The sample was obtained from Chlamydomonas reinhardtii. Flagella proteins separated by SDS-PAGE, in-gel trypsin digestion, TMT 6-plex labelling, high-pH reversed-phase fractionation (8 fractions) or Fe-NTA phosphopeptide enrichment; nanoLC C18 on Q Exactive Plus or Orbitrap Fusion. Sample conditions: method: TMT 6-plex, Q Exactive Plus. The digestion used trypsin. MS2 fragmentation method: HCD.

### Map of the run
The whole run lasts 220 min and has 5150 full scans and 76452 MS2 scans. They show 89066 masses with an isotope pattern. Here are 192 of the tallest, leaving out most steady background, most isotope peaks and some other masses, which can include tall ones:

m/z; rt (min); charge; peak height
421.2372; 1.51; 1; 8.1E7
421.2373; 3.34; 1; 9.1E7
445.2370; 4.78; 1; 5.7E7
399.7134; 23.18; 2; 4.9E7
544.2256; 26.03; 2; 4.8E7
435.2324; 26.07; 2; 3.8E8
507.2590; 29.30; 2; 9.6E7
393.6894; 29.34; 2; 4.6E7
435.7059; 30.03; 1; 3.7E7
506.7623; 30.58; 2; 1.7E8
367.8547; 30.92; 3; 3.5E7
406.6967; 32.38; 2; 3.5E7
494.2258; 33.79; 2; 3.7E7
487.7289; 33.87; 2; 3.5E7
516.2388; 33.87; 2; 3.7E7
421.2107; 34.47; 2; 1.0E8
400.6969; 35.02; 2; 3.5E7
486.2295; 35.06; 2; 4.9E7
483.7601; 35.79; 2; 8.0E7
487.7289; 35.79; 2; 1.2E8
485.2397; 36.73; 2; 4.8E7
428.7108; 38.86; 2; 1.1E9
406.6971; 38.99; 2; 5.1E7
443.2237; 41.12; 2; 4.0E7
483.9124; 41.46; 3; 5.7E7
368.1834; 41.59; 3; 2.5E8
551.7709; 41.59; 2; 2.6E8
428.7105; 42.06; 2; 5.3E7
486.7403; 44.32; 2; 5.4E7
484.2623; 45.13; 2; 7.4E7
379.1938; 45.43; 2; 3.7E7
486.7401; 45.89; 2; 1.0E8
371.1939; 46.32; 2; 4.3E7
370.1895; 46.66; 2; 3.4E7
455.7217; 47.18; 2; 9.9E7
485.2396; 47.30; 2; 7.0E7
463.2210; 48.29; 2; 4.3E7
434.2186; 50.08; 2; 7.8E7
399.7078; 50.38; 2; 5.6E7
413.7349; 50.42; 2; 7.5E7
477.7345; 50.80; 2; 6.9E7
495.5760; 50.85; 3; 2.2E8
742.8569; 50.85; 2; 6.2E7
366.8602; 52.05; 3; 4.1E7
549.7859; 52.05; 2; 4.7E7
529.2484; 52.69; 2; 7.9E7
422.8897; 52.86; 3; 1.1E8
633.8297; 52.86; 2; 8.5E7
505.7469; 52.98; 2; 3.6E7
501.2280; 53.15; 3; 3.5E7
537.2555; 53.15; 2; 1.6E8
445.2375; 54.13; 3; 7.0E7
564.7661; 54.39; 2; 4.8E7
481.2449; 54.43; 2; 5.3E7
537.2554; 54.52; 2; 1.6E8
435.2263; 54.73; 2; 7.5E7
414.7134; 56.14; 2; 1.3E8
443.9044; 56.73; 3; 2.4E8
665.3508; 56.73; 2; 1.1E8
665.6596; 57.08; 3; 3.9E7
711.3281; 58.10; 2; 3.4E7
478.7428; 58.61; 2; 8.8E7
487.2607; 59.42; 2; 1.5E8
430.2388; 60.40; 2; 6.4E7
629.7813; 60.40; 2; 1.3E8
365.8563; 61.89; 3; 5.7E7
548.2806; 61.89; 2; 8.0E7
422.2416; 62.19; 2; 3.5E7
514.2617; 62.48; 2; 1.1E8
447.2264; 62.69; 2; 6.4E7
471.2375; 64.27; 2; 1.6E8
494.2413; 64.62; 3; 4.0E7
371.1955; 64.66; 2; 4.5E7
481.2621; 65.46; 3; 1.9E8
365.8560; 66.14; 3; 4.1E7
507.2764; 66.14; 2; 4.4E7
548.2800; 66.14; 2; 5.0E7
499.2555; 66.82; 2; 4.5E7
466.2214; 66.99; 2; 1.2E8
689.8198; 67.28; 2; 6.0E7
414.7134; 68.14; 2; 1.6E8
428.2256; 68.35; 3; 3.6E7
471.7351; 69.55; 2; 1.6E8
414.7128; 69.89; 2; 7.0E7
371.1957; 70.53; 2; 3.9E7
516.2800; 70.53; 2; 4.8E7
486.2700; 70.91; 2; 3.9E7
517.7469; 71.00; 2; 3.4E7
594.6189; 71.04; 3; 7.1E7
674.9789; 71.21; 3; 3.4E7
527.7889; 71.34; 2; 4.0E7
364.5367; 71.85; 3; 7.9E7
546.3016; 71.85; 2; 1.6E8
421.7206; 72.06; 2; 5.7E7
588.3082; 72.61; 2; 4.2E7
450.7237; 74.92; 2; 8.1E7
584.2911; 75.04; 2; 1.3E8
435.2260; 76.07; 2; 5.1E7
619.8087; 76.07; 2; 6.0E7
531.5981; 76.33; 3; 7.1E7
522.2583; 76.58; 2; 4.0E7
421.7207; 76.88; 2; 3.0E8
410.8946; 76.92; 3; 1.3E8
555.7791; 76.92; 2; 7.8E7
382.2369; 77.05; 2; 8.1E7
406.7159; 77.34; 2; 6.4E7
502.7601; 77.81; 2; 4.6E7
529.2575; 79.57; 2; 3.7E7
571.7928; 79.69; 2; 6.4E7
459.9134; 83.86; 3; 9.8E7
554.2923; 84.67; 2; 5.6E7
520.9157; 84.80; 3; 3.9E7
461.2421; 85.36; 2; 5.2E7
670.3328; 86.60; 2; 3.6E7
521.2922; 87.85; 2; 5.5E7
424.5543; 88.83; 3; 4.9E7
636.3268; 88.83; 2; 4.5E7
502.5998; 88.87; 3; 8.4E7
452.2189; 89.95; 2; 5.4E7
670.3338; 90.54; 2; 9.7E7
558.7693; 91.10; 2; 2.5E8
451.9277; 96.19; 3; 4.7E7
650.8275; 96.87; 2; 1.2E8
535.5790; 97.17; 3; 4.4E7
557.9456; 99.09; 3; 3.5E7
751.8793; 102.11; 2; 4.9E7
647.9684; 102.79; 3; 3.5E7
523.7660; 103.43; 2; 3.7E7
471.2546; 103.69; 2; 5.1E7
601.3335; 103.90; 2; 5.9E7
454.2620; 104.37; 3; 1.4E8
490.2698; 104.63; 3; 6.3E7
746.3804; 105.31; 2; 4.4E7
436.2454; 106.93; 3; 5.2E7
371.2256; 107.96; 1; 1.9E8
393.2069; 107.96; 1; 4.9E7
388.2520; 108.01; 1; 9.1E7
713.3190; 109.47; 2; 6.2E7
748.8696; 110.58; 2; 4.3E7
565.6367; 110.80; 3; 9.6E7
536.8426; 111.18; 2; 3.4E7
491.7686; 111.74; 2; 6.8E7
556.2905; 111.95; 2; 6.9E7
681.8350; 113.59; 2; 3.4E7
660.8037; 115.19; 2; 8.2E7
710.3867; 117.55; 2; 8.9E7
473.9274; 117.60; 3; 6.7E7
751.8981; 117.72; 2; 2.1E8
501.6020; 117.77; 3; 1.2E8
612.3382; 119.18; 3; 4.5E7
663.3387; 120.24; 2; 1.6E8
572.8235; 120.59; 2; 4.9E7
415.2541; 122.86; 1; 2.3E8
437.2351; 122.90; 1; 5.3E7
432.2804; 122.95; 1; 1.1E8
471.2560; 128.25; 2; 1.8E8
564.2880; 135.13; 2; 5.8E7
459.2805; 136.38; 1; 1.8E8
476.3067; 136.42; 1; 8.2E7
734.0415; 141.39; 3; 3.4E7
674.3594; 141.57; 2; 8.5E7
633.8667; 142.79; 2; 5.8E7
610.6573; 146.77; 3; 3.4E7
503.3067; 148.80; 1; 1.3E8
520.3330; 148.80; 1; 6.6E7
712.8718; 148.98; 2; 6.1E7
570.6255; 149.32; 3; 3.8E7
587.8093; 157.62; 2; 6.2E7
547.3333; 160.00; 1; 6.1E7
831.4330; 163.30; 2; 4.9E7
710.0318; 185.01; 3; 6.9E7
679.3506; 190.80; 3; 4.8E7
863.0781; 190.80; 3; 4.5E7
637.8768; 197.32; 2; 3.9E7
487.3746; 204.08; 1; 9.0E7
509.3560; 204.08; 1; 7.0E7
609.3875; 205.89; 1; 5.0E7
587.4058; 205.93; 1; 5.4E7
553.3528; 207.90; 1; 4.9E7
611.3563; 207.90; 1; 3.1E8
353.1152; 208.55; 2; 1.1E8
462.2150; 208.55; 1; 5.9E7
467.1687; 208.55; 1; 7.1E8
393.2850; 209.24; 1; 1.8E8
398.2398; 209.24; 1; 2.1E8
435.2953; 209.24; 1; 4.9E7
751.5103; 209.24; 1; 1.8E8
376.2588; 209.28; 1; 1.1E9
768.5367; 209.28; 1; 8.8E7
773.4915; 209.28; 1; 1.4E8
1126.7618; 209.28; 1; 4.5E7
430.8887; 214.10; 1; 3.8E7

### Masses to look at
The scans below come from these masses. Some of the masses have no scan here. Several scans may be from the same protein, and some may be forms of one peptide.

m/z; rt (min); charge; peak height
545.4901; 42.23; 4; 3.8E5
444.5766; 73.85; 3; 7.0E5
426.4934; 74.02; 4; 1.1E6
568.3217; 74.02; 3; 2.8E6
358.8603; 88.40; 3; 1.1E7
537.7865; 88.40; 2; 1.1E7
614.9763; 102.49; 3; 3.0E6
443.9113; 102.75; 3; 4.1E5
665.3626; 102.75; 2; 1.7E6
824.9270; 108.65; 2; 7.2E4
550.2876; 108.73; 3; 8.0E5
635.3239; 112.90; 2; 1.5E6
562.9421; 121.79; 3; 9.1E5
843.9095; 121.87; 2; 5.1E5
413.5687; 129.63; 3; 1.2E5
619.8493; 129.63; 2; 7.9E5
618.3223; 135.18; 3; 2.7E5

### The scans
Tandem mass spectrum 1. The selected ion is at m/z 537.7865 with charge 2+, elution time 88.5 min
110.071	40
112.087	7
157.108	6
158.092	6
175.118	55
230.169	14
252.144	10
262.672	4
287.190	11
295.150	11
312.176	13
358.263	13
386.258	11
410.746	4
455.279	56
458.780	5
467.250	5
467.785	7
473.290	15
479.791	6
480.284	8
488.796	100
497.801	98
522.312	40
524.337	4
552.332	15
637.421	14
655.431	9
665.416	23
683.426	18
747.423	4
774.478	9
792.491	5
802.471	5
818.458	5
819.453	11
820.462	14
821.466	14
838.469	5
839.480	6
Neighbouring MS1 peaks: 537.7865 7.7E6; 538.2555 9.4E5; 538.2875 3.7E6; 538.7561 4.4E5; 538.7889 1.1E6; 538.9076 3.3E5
ID: (tmt)-GVS(ph)PLHR (0.99)
From: TmcB/TmcC TPR repeats domain-containing protein (CHLRE_01g004157v5, A0A2K3E4W9)
Ions assigned: H immonium (110.071) | R-17 immonium (112.087) | y(1)-18 (157.108) | y(1)-17 (158.092) | y(1) (175.118) | whole tag (230.169) | b(1) (287.190) | y(2)-17 (295.150) | y(2) (312.176) | a(2) (358.263) | b(2) (386.258) | b(3)-98 (455.279) | precursor-98^2+ (488.796) | y(4) (522.312) | b(4)-98 (552.332) | b(5)-98 (665.416) | b(6)-98 (802.471)

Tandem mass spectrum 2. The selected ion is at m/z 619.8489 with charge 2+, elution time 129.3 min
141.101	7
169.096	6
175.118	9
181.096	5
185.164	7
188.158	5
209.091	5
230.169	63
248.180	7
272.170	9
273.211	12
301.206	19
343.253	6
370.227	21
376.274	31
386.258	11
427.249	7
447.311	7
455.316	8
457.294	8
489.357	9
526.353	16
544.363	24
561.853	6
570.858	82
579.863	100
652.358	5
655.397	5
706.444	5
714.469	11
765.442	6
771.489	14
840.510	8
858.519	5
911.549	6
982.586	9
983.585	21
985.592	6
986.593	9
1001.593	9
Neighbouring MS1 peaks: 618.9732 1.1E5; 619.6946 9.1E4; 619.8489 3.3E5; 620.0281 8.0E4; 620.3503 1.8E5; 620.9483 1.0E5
ID: (tmt)-AS(ph)GPGALK(tmt) (0.99)
From: TmcB/TmcC TPR repeats domain-containing protein (CHLRE_01g004157v5, A0A2K3E4W9)
Ions assigned: whole tag (230.169) | a(1) (273.211) | b(1) (301.206) | b(2)-98 (370.227) | y(1) (376.274) | b(3)-98 (427.249) | y(2) (489.357) | precursor-98^2+ (570.858) | b(6)-98 (652.358) | y(5) (714.469) | b(7)-98 (765.442) | y(6) (771.489) | y(7)-98 (840.510)

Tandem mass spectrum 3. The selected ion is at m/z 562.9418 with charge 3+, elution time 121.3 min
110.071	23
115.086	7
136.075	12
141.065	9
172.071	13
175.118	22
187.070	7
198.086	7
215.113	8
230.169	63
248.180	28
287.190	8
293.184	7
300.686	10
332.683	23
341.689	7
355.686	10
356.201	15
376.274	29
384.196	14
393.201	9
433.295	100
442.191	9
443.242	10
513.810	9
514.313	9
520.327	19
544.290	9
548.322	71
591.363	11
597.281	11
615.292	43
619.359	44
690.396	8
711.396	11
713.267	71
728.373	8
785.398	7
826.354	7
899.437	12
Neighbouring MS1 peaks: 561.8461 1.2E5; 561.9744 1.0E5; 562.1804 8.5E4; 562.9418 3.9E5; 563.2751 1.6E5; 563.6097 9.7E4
ID: (tmt)-GSS(ph)GDLGGGAADGK(tmt) (0.55); alternatively (tmt)-GS(ph)SGDLGGGAADGK(tmt) (0.45)
From: TmcB/TmcC TPR repeats domain-containing protein (CHLRE_01g004157v5, A0A2K3E4W9)
Ions assigned under the best match: internal GGG (172.071) | internal AD (187.070) | whole tag (230.169) | b(1) (287.190) | y(1) (376.274) | y(2) (433.295) | b(3)-98 (443.242) | y(3) (548.322) | b(5)-98 (615.292) | y(4) (619.359) | y(5) (690.396) | b(5) (713.267) | b(6)-98 (728.373) | b(7)-98 (785.398) | b(6) (826.354) | b(9)-98 (899.437)

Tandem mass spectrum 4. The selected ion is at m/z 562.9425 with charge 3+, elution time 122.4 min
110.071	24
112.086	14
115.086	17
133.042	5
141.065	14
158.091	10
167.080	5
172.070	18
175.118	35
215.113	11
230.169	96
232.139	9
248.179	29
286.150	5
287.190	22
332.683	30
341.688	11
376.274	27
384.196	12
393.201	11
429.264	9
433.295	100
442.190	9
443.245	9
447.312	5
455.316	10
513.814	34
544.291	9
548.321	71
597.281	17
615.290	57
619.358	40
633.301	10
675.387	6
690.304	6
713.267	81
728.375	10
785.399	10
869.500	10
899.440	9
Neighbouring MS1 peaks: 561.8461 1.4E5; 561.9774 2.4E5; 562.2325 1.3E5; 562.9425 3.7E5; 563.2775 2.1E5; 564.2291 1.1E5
ID: (tmt)-GSS(ph)GDLGGGAADGK(tmt) (0.60); alternatively (tmt)-GS(ph)SGDLGGGAADGK(tmt) (0.40)
From: TmcB/TmcC TPR repeats domain-containing protein (CHLRE_01g004157v5, A0A2K3E4W9)
Ions assigned under the best match: internal GGG (172.070) | whole tag (230.169) | b(1) (287.190) | y(1) (376.274) | y(2) (433.295) | b(3)-98 (443.245) | y(3) (548.321) | b(5)-98 (615.290) | y(4) (619.358) | b(5) (713.267) | b(6)-98 (728.375) | b(7)-98 (785.399) | b(9)-98 (899.440)

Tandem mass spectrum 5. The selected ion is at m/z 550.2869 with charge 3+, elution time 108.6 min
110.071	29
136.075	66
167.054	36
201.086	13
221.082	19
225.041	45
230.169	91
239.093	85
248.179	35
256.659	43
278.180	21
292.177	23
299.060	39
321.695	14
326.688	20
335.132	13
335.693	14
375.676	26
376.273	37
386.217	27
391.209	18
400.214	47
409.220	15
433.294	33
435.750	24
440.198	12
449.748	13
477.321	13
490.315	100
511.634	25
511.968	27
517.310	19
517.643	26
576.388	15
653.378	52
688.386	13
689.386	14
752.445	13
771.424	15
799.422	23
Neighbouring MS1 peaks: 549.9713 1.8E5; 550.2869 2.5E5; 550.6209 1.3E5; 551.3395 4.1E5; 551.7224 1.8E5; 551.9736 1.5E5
ID: (tmt)-RGS(ph)ASEVYGGK(tmt) (0.98)
From: TmcB/TmcC TPR repeats domain-containing protein (CHLRE_01g004157v5, A0A2K3E4W9)
Ions assigned: Y immonium (136.075) | whole tag (230.169) | b(3)-98^2+ (256.659) | b(4)-98^2+ (292.177) | b(5)-98^2+ (335.693) | b(5)-18^2+ (375.676) | y(1) (376.273) | b(6)-98^2+ (400.214) | y(2) (433.294) | b(6)-18^2+ (440.198) | b(7)-98^2+ (449.748) | y(3) (490.315) | y(4) (653.378) | y(5) (752.445) | b(6)-98 (799.422)

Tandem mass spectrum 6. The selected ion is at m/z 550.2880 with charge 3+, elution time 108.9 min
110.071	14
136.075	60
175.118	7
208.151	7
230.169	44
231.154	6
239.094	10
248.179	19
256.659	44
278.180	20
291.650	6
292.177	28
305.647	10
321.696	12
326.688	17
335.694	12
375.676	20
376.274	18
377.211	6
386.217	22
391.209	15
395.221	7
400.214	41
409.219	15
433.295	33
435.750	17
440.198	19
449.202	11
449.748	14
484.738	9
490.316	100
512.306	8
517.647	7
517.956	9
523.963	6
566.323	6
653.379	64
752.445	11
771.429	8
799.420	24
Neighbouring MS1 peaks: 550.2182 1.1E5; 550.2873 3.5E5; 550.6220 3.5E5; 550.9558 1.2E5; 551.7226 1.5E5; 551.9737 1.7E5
Same precursor as scan 5 and at about the same time. Recurring here: scan 5's y(1), y(2), y(3), y(4) and y(5).
ID: (tmt)-RGS(ph)ASEVYGGK(tmt) (0.99)
From: TmcB/TmcC TPR repeats domain-containing protein (CHLRE_01g004157v5, A0A2K3E4W9)
Ions assigned: Y immonium (136.075) | whole tag (230.169) | b(3)-98^2+ (256.659) | b(4)-98^2+ (292.177) | b(3)^2+ (305.647) | b(5)-98^2+ (335.694) | b(5)-18^2+ (375.676) | y(1) (376.274) | b(6)-98^2+ (400.214) | y(2) (433.295) | b(6)-18^2+ (440.198) | b(6)^2+ (449.202) | b(7)-98^2+ (449.748) | y(3) (490.316) | b(3)-98 (512.306) | y(4) (653.379) | y(5) (752.445) | b(6)-98 (799.420)

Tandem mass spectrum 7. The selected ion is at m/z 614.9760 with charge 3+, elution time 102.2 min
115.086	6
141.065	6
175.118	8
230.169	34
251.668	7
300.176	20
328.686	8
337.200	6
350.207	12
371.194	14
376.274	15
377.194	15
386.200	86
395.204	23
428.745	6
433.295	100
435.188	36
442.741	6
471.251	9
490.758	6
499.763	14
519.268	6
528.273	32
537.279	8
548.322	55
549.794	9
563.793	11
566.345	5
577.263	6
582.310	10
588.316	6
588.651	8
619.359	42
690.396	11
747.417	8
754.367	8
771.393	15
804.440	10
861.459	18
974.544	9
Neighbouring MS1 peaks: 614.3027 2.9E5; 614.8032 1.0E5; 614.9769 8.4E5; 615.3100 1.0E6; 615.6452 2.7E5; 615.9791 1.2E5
ID: (tmt)-RGSS(ph)GDLGGGAADGK(tmt) (0.70); alternatively (tmt)-RGS(ph)SGDLGGGAADGK(tmt) (0.30)
From: TmcB/TmcC TPR repeats domain-containing protein (CHLRE_01g004157v5, A0A2K3E4W9)
Ions assigned under the best match: whole tag (230.169) | b(4)-98^2+ (300.176) | b(5)-98^2+ (328.686) | y(1) (376.274) | b(6)-98^2+ (386.200) | y(2) (433.295) | b(6)^2+ (435.188) | b(7)-98^2+ (442.741) | b(8)-98^2+ (471.251) | b(9)-98^2+ (499.763) | b(10)-98^2+ (528.273) | y(3) (548.322) | b(11)-98^2+ (563.793) | b(10)^2+ (577.263) | precursor-98^3+ (582.310) | y(4) (619.359) | y(5) (690.396) | y(6) (747.417) | b(6)-98 (771.393) | y(7) (804.440) | y(8) (861.459) | y(9) (974.544)

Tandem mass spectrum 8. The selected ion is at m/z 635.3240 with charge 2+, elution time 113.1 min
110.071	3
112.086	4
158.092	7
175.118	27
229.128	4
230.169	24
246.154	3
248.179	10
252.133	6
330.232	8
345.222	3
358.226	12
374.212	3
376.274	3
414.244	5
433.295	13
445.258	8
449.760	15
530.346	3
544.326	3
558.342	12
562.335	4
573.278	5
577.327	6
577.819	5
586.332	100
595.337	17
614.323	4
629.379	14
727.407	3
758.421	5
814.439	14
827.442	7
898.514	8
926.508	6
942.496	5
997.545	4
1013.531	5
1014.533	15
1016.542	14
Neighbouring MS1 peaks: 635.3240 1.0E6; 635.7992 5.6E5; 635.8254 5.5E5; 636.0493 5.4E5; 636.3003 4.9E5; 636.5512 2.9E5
ID: (tmt)-QSLAES(ph)VAR (0.99)
From: Uncharacterized protein (CHLRE_10g458600v5, A0A2K3DBQ1)
Ions assigned: R-17 immonium (112.086) | y(1)-17 (158.092) | y(1) (175.118) | y(2)-17 (229.128) | whole tag (230.169) | y(2) (246.154) | a(1) (330.232) | y(3) (345.222) | b(1) (358.226) | y(4)-98 (414.244) | b(2) (445.258) | a(3) (530.346) | b(3) (558.342) | precursor-98^2+ (586.332) | y(6)-98 (614.323) | b(4) (629.379) | y(7)-98 (727.407) | b(5) (758.421) | y(8)-98 (814.439) | b(6)-98 (827.442) | b(7)-98 (926.508) | b(8)-98 (997.545)

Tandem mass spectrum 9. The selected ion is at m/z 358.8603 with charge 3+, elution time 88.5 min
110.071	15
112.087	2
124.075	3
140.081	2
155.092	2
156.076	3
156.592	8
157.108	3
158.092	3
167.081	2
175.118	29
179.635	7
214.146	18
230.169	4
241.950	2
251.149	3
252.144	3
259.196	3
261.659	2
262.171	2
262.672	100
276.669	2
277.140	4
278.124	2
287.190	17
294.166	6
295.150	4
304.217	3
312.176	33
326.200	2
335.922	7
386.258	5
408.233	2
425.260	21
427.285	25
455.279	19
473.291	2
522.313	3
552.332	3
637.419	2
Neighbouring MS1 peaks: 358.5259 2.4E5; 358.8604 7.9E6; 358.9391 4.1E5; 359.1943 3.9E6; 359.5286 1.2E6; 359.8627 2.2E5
Same neutral mass as scan 1, in a different charge state and at about the same time. Shared peaks include scan 1's b(1), b(2), y(1), y(2) and y(4).
ID: (tmt)-GVS(ph)PLHR (0.99)
From: TmcB/TmcC TPR repeats domain-containing protein (CHLRE_01g004157v5, A0A2K3E4W9)
Ions assigned: H immonium (110.071) | R-17 immonium (112.087) | y(2)^2+ (156.592) | y(1)-18 (157.108) | y(1)-17 (158.092) | y(1) (175.118) | whole tag (230.169) | internal LH (251.149) | a(1) (259.196) | y(4)^2+ (261.659) | b(1) (287.190) | y(2)-18 (294.166) | y(2)-17 (295.150) | y(2) (312.176) | precursor-98^3+ (326.200) | b(2) (386.258) | y(3)-17 (408.233) | y(3) (425.260) | b(3)-98 (455.279) | y(4) (522.313) | b(4)-98 (552.332)

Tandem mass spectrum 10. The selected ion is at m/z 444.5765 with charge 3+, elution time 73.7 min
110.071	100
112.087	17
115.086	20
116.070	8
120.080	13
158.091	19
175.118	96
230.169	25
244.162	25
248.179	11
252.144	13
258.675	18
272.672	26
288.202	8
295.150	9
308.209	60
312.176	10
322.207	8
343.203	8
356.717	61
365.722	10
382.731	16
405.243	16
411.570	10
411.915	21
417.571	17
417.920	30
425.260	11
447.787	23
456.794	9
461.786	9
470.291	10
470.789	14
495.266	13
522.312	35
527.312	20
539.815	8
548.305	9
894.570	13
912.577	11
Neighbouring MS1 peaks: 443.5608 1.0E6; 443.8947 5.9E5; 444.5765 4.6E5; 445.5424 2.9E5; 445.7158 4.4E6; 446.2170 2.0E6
Against scan 9, this peptide measures about 257.15 Da heavier. The peaks in common include scan 9's y(1), y(2), y(3) and y(4).
ID: (tmt)-TRGVS(ph)PLHR (0.99)
From: TmcB/TmcC TPR repeats domain-containing protein (CHLRE_01g004157v5, A0A2K3E4W9)
Ions assigned: H immonium (110.071) | R-17 immonium (112.087) | y(1)-17 (158.091) | y(1) (175.118) | whole tag (230.169) | b(2)^2+ (244.162) | b(3)^2+ (272.672) | y(2)-17 (295.150) | y(2) (312.176) | b(4)^2+ (322.207) | b(5)-98^2+ (356.717) | b(6)-98^2+ (405.243) | precursor-98^3+ (411.915) | y(3) (425.260) | b(7)-98^2+ (461.786) | b(2)-17 (470.291) | y(4) (522.312) | b(3)-17 (527.312)

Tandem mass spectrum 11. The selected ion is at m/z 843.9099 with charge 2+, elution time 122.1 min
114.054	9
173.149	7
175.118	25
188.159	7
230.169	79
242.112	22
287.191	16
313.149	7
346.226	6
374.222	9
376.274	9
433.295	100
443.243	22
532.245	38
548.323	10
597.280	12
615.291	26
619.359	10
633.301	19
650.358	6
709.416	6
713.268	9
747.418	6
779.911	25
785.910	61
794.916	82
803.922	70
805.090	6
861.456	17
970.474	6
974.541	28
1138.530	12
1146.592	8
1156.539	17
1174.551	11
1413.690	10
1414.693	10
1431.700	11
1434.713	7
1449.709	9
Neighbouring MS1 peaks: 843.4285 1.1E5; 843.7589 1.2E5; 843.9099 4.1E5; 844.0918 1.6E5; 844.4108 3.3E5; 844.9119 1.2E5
ID: (tmt)-GSS(ph)GDLGGGAADGK(tmt) (0.98)
From: TmcB/TmcC TPR repeats domain-containing protein (CHLRE_01g004157v5, A0A2K3E4W9)
Ions assigned: whole tag (230.169) | b(1) (287.191) | a(2) (346.226) | b(2) (374.222) | y(1) (376.274) | y(2) (433.295) | b(3)-98 (443.243) | y(3) (548.323) | b(5)-98 (615.291) | y(4) (619.359) | b(5) (713.268) | y(6) (747.418) | precursor-98^2+ (794.916) | y(8) (861.456) | b(10)-98 (970.474) | y(9) (974.541) | y(11) (1146.592) | b(12)-98 (1156.539)

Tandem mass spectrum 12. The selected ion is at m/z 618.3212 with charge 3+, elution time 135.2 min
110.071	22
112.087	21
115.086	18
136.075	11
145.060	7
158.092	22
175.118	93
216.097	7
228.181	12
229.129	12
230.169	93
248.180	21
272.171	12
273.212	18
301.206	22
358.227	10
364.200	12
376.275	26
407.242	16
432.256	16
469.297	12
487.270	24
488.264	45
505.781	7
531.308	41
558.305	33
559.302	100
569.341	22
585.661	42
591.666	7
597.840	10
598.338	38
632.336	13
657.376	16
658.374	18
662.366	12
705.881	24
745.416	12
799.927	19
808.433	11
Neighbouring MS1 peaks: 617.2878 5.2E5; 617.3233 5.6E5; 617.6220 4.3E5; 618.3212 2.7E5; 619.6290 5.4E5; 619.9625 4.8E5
ID: (tmt)-GAEAVRQS(ph)LAESVAR (0.99)
From: Uncharacterized protein (CHLRE_10g458600v5, A0A2K3DBQ1)
Ions assigned: R-17 immonium (112.087) | y(1)-17 (158.092) | y(1) (175.118) | y(2)-17 (229.129) | whole tag (230.169) | b(2) (358.227) | b(6)^2+ (407.242) | y(4) (432.256) | b(3) (487.270) | b(8)-98^2+ (505.781) | b(4) (558.305) | precursor-98^3+ (585.661) | b(10)-98^2+ (597.840) | y(6) (632.336) | b(5) (657.376) | b(11)-98^2+ (662.366) | b(12)-98^2+ (705.881) | y(7) (745.416)

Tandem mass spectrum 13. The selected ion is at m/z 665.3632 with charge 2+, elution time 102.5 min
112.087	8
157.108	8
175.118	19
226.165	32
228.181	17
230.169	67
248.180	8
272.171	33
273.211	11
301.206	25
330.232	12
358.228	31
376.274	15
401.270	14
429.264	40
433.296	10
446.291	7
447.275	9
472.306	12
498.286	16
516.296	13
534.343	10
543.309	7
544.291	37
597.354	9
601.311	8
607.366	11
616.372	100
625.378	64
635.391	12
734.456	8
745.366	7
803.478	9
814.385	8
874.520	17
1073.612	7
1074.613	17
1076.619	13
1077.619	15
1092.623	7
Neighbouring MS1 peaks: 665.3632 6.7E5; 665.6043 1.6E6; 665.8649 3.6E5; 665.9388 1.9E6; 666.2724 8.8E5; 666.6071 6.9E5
ID: (tmt)-QAS(ph)VTTGK(tmt) (0.98)
From: TmcB/TmcC TPR repeats domain-containing protein (CHLRE_01g004157v5, A0A2K3E4W9)
Ions assigned: whole tag (230.169) | a(1) (330.232) | b(1) (358.228) | y(1) (376.274) | a(2) (401.270) | b(2) (429.264) | y(2) (433.296) | b(3)-98 (498.286) | y(3) (534.343) | b(4)-98 (597.354) | precursor-98^2+ (616.372) | y(4) (635.391) | y(5) (734.456) | y(6)-98 (803.478) | y(7)-98 (874.520)

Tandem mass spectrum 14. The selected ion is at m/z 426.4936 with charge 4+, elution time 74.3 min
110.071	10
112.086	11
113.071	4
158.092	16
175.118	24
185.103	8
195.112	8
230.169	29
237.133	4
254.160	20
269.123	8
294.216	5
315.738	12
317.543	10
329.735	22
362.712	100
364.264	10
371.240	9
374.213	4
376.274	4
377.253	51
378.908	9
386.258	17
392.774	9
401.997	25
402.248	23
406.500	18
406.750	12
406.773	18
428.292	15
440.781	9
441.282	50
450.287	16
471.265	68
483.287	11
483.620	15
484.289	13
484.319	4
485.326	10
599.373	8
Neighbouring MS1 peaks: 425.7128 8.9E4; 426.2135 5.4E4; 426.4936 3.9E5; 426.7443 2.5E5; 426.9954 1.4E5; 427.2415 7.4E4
ID: (tmt)-AK(tmt)PGS(ph)PRPAAGR (0.99)
From: TmcB/TmcC TPR repeats domain-containing protein (CHLRE_01g004157v5, A0A2K3E4W9)
Ions assigned: R-17 immonium (112.086) | y(1)-17 (158.092) | y(1) (175.118) | whole tag (230.169) | internal PR (254.160) | b(2)^2+ (329.735) | y(7)^2+ (362.712) | y(4) (374.213) | precursor-98^4+ (401.997) | precursor-98^4+ M+1 (402.248) | b(4)^2+ (406.773) | b(5)-98^2+ (441.282) | y(5) (471.265)

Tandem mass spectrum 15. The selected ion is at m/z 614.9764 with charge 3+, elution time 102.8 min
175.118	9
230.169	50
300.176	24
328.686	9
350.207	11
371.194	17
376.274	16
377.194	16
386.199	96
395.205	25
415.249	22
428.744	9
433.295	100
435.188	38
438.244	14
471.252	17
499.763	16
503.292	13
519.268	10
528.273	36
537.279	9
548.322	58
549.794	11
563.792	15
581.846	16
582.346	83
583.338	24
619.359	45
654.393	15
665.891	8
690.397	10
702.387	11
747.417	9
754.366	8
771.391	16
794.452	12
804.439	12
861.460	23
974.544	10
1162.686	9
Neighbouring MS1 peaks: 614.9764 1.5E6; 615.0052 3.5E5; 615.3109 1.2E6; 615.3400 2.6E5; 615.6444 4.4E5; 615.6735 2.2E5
Relative to scan 11, this peptide measures about 156.10 Da heavier. The peaks in common include that scan's y(1), y(2), y(3), y(4), y(6), y(8) and y(9).
ID: (tmt)-RGSS(ph)GDLGGGAADGK(tmt) (0.60); alternatively (tmt)-RGS(ph)SGDLGGGAADGK(tmt) (0.35)
From: TmcB/TmcC TPR repeats domain-containing protein (CHLRE_01g004157v5, A0A2K3E4W9)
Ions assigned under the best match: whole tag (230.169) | b(4)-98^2+ (300.176) | b(5)-98^2+ (328.686) | y(1) (376.274) | b(6)-98^2+ (386.199) | y(2) (433.295) | b(6)^2+ (435.188) | b(8)-98^2+ (471.252) | b(9)-98^2+ (499.763) | b(10)-98^2+ (528.273) | y(3) (548.322) | b(11)-98^2+ (563.792) | y(4) (619.359) | y(5) (690.397) | y(6) (747.417) | b(6)-98 (771.391) | y(7) (804.439) | y(8) (861.460) | y(9) (974.544)

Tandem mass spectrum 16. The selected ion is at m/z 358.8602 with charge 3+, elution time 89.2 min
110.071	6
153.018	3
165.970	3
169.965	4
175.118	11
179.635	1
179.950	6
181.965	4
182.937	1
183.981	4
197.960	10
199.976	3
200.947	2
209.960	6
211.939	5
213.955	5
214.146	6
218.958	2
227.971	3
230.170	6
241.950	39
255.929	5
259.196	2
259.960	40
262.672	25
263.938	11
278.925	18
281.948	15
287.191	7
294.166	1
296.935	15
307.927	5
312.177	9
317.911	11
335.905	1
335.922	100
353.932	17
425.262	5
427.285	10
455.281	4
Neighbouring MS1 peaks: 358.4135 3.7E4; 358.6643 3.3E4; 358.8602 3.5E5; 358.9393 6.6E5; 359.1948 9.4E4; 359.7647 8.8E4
The same precursor as scan 9. Shared peaks include scan 9's b(1), y(1), y(2) and y(3).
ID: (tmt)-GVS(ph)PLHR (0.90)
From: TmcB/TmcC TPR repeats domain-containing protein (CHLRE_01g004157v5, A0A2K3E4W9)
Ions assigned: H immonium (110.071) | y(1) (175.118) | whole tag (230.170) | a(1) (259.196) | b(1) (287.191) | y(2)-18 (294.166) | y(2) (312.177) | y(3) (425.262) | b(3)-98 (455.281)

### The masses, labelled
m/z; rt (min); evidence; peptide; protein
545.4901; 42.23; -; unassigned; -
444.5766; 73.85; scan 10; (tmt)-TRGVS(ph)PLHR; TmcB/TmcC TPR repeats domain-containing protein (A0A2K3E4W9)
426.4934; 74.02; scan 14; (tmt)-AK(tmt)PGS(ph)PRPAAGR; TmcB/TmcC TPR repeats domain-containing protein (A0A2K3E4W9)
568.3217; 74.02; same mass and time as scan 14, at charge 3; (tmt)-AK(tmt)PGS(ph)PRPAAGR; TmcB/TmcC TPR repeats domain-containing protein (A0A2K3E4W9)
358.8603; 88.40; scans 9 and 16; (tmt)-GVS(ph)PLHR; TmcB/TmcC TPR repeats domain-containing protein (A0A2K3E4W9)
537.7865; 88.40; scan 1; (tmt)-GVS(ph)PLHR; TmcB/TmcC TPR repeats domain-containing protein (A0A2K3E4W9)
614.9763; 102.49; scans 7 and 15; (tmt)-RGSS(ph)GDLGGGAADGK(tmt) (site uncertain); TmcB/TmcC TPR repeats domain-containing protein (A0A2K3E4W9)
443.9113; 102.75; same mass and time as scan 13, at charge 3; (tmt)-QAS(ph)VTTGK(tmt); TmcB/TmcC TPR repeats domain-containing protein (A0A2K3E4W9)
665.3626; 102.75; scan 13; (tmt)-QAS(ph)VTTGK(tmt); TmcB/TmcC TPR repeats domain-containing protein (A0A2K3E4W9)
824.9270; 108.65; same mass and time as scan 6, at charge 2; (tmt)-RGS(ph)ASEVYGGK(tmt); TmcB/TmcC TPR repeats domain-containing protein (A0A2K3E4W9)
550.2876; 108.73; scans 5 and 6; (tmt)-RGS(ph)ASEVYGGK(tmt); TmcB/TmcC TPR repeats domain-containing protein (A0A2K3E4W9)
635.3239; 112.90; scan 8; (tmt)-QSLAES(ph)VAR; Uncharacterized protein (A0A2K3DBQ1)
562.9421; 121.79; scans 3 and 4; (tmt)-GSS(ph)GDLGGGAADGK(tmt) (site uncertain); TmcB/TmcC TPR repeats domain-containing protein (A0A2K3E4W9)
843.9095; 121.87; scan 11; (tmt)-GSS(ph)GDLGGGAADGK(tmt); TmcB/TmcC TPR repeats domain-containing protein (A0A2K3E4W9)
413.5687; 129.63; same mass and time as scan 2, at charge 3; (tmt)-AS(ph)GPGALK(tmt); TmcB/TmcC TPR repeats domain-containing protein (A0A2K3E4W9)
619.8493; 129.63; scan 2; (tmt)-AS(ph)GPGALK(tmt); TmcB/TmcC TPR repeats domain-containing protein (A0A2K3E4W9)
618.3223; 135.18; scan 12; (tmt)-GAEAVRQS(ph)LAESVAR; Uncharacterized protein (A0A2K3DBQ1)

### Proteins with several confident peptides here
- Scans 1, 2, 3, 4, 5, 6, 7, 9, 10, 11, 13, 14, 15 and 16: 8 peptides of TmcB/TmcC TPR repeats domain-containing protein (CHLRE_01g004157v5, A0A2K3E4W9). These scans cover residues 1553-1564, 1670-1677, 2090-2100, 2107-2121, 2167-2175 and 2549-2556 of its 2562 residues.
- Scans 8 and 12: 2 peptides of Uncharacterized protein (CHLRE_10g458600v5, A0A2K3DBQ1). These scans cover residues 113-127 of its 458 residues.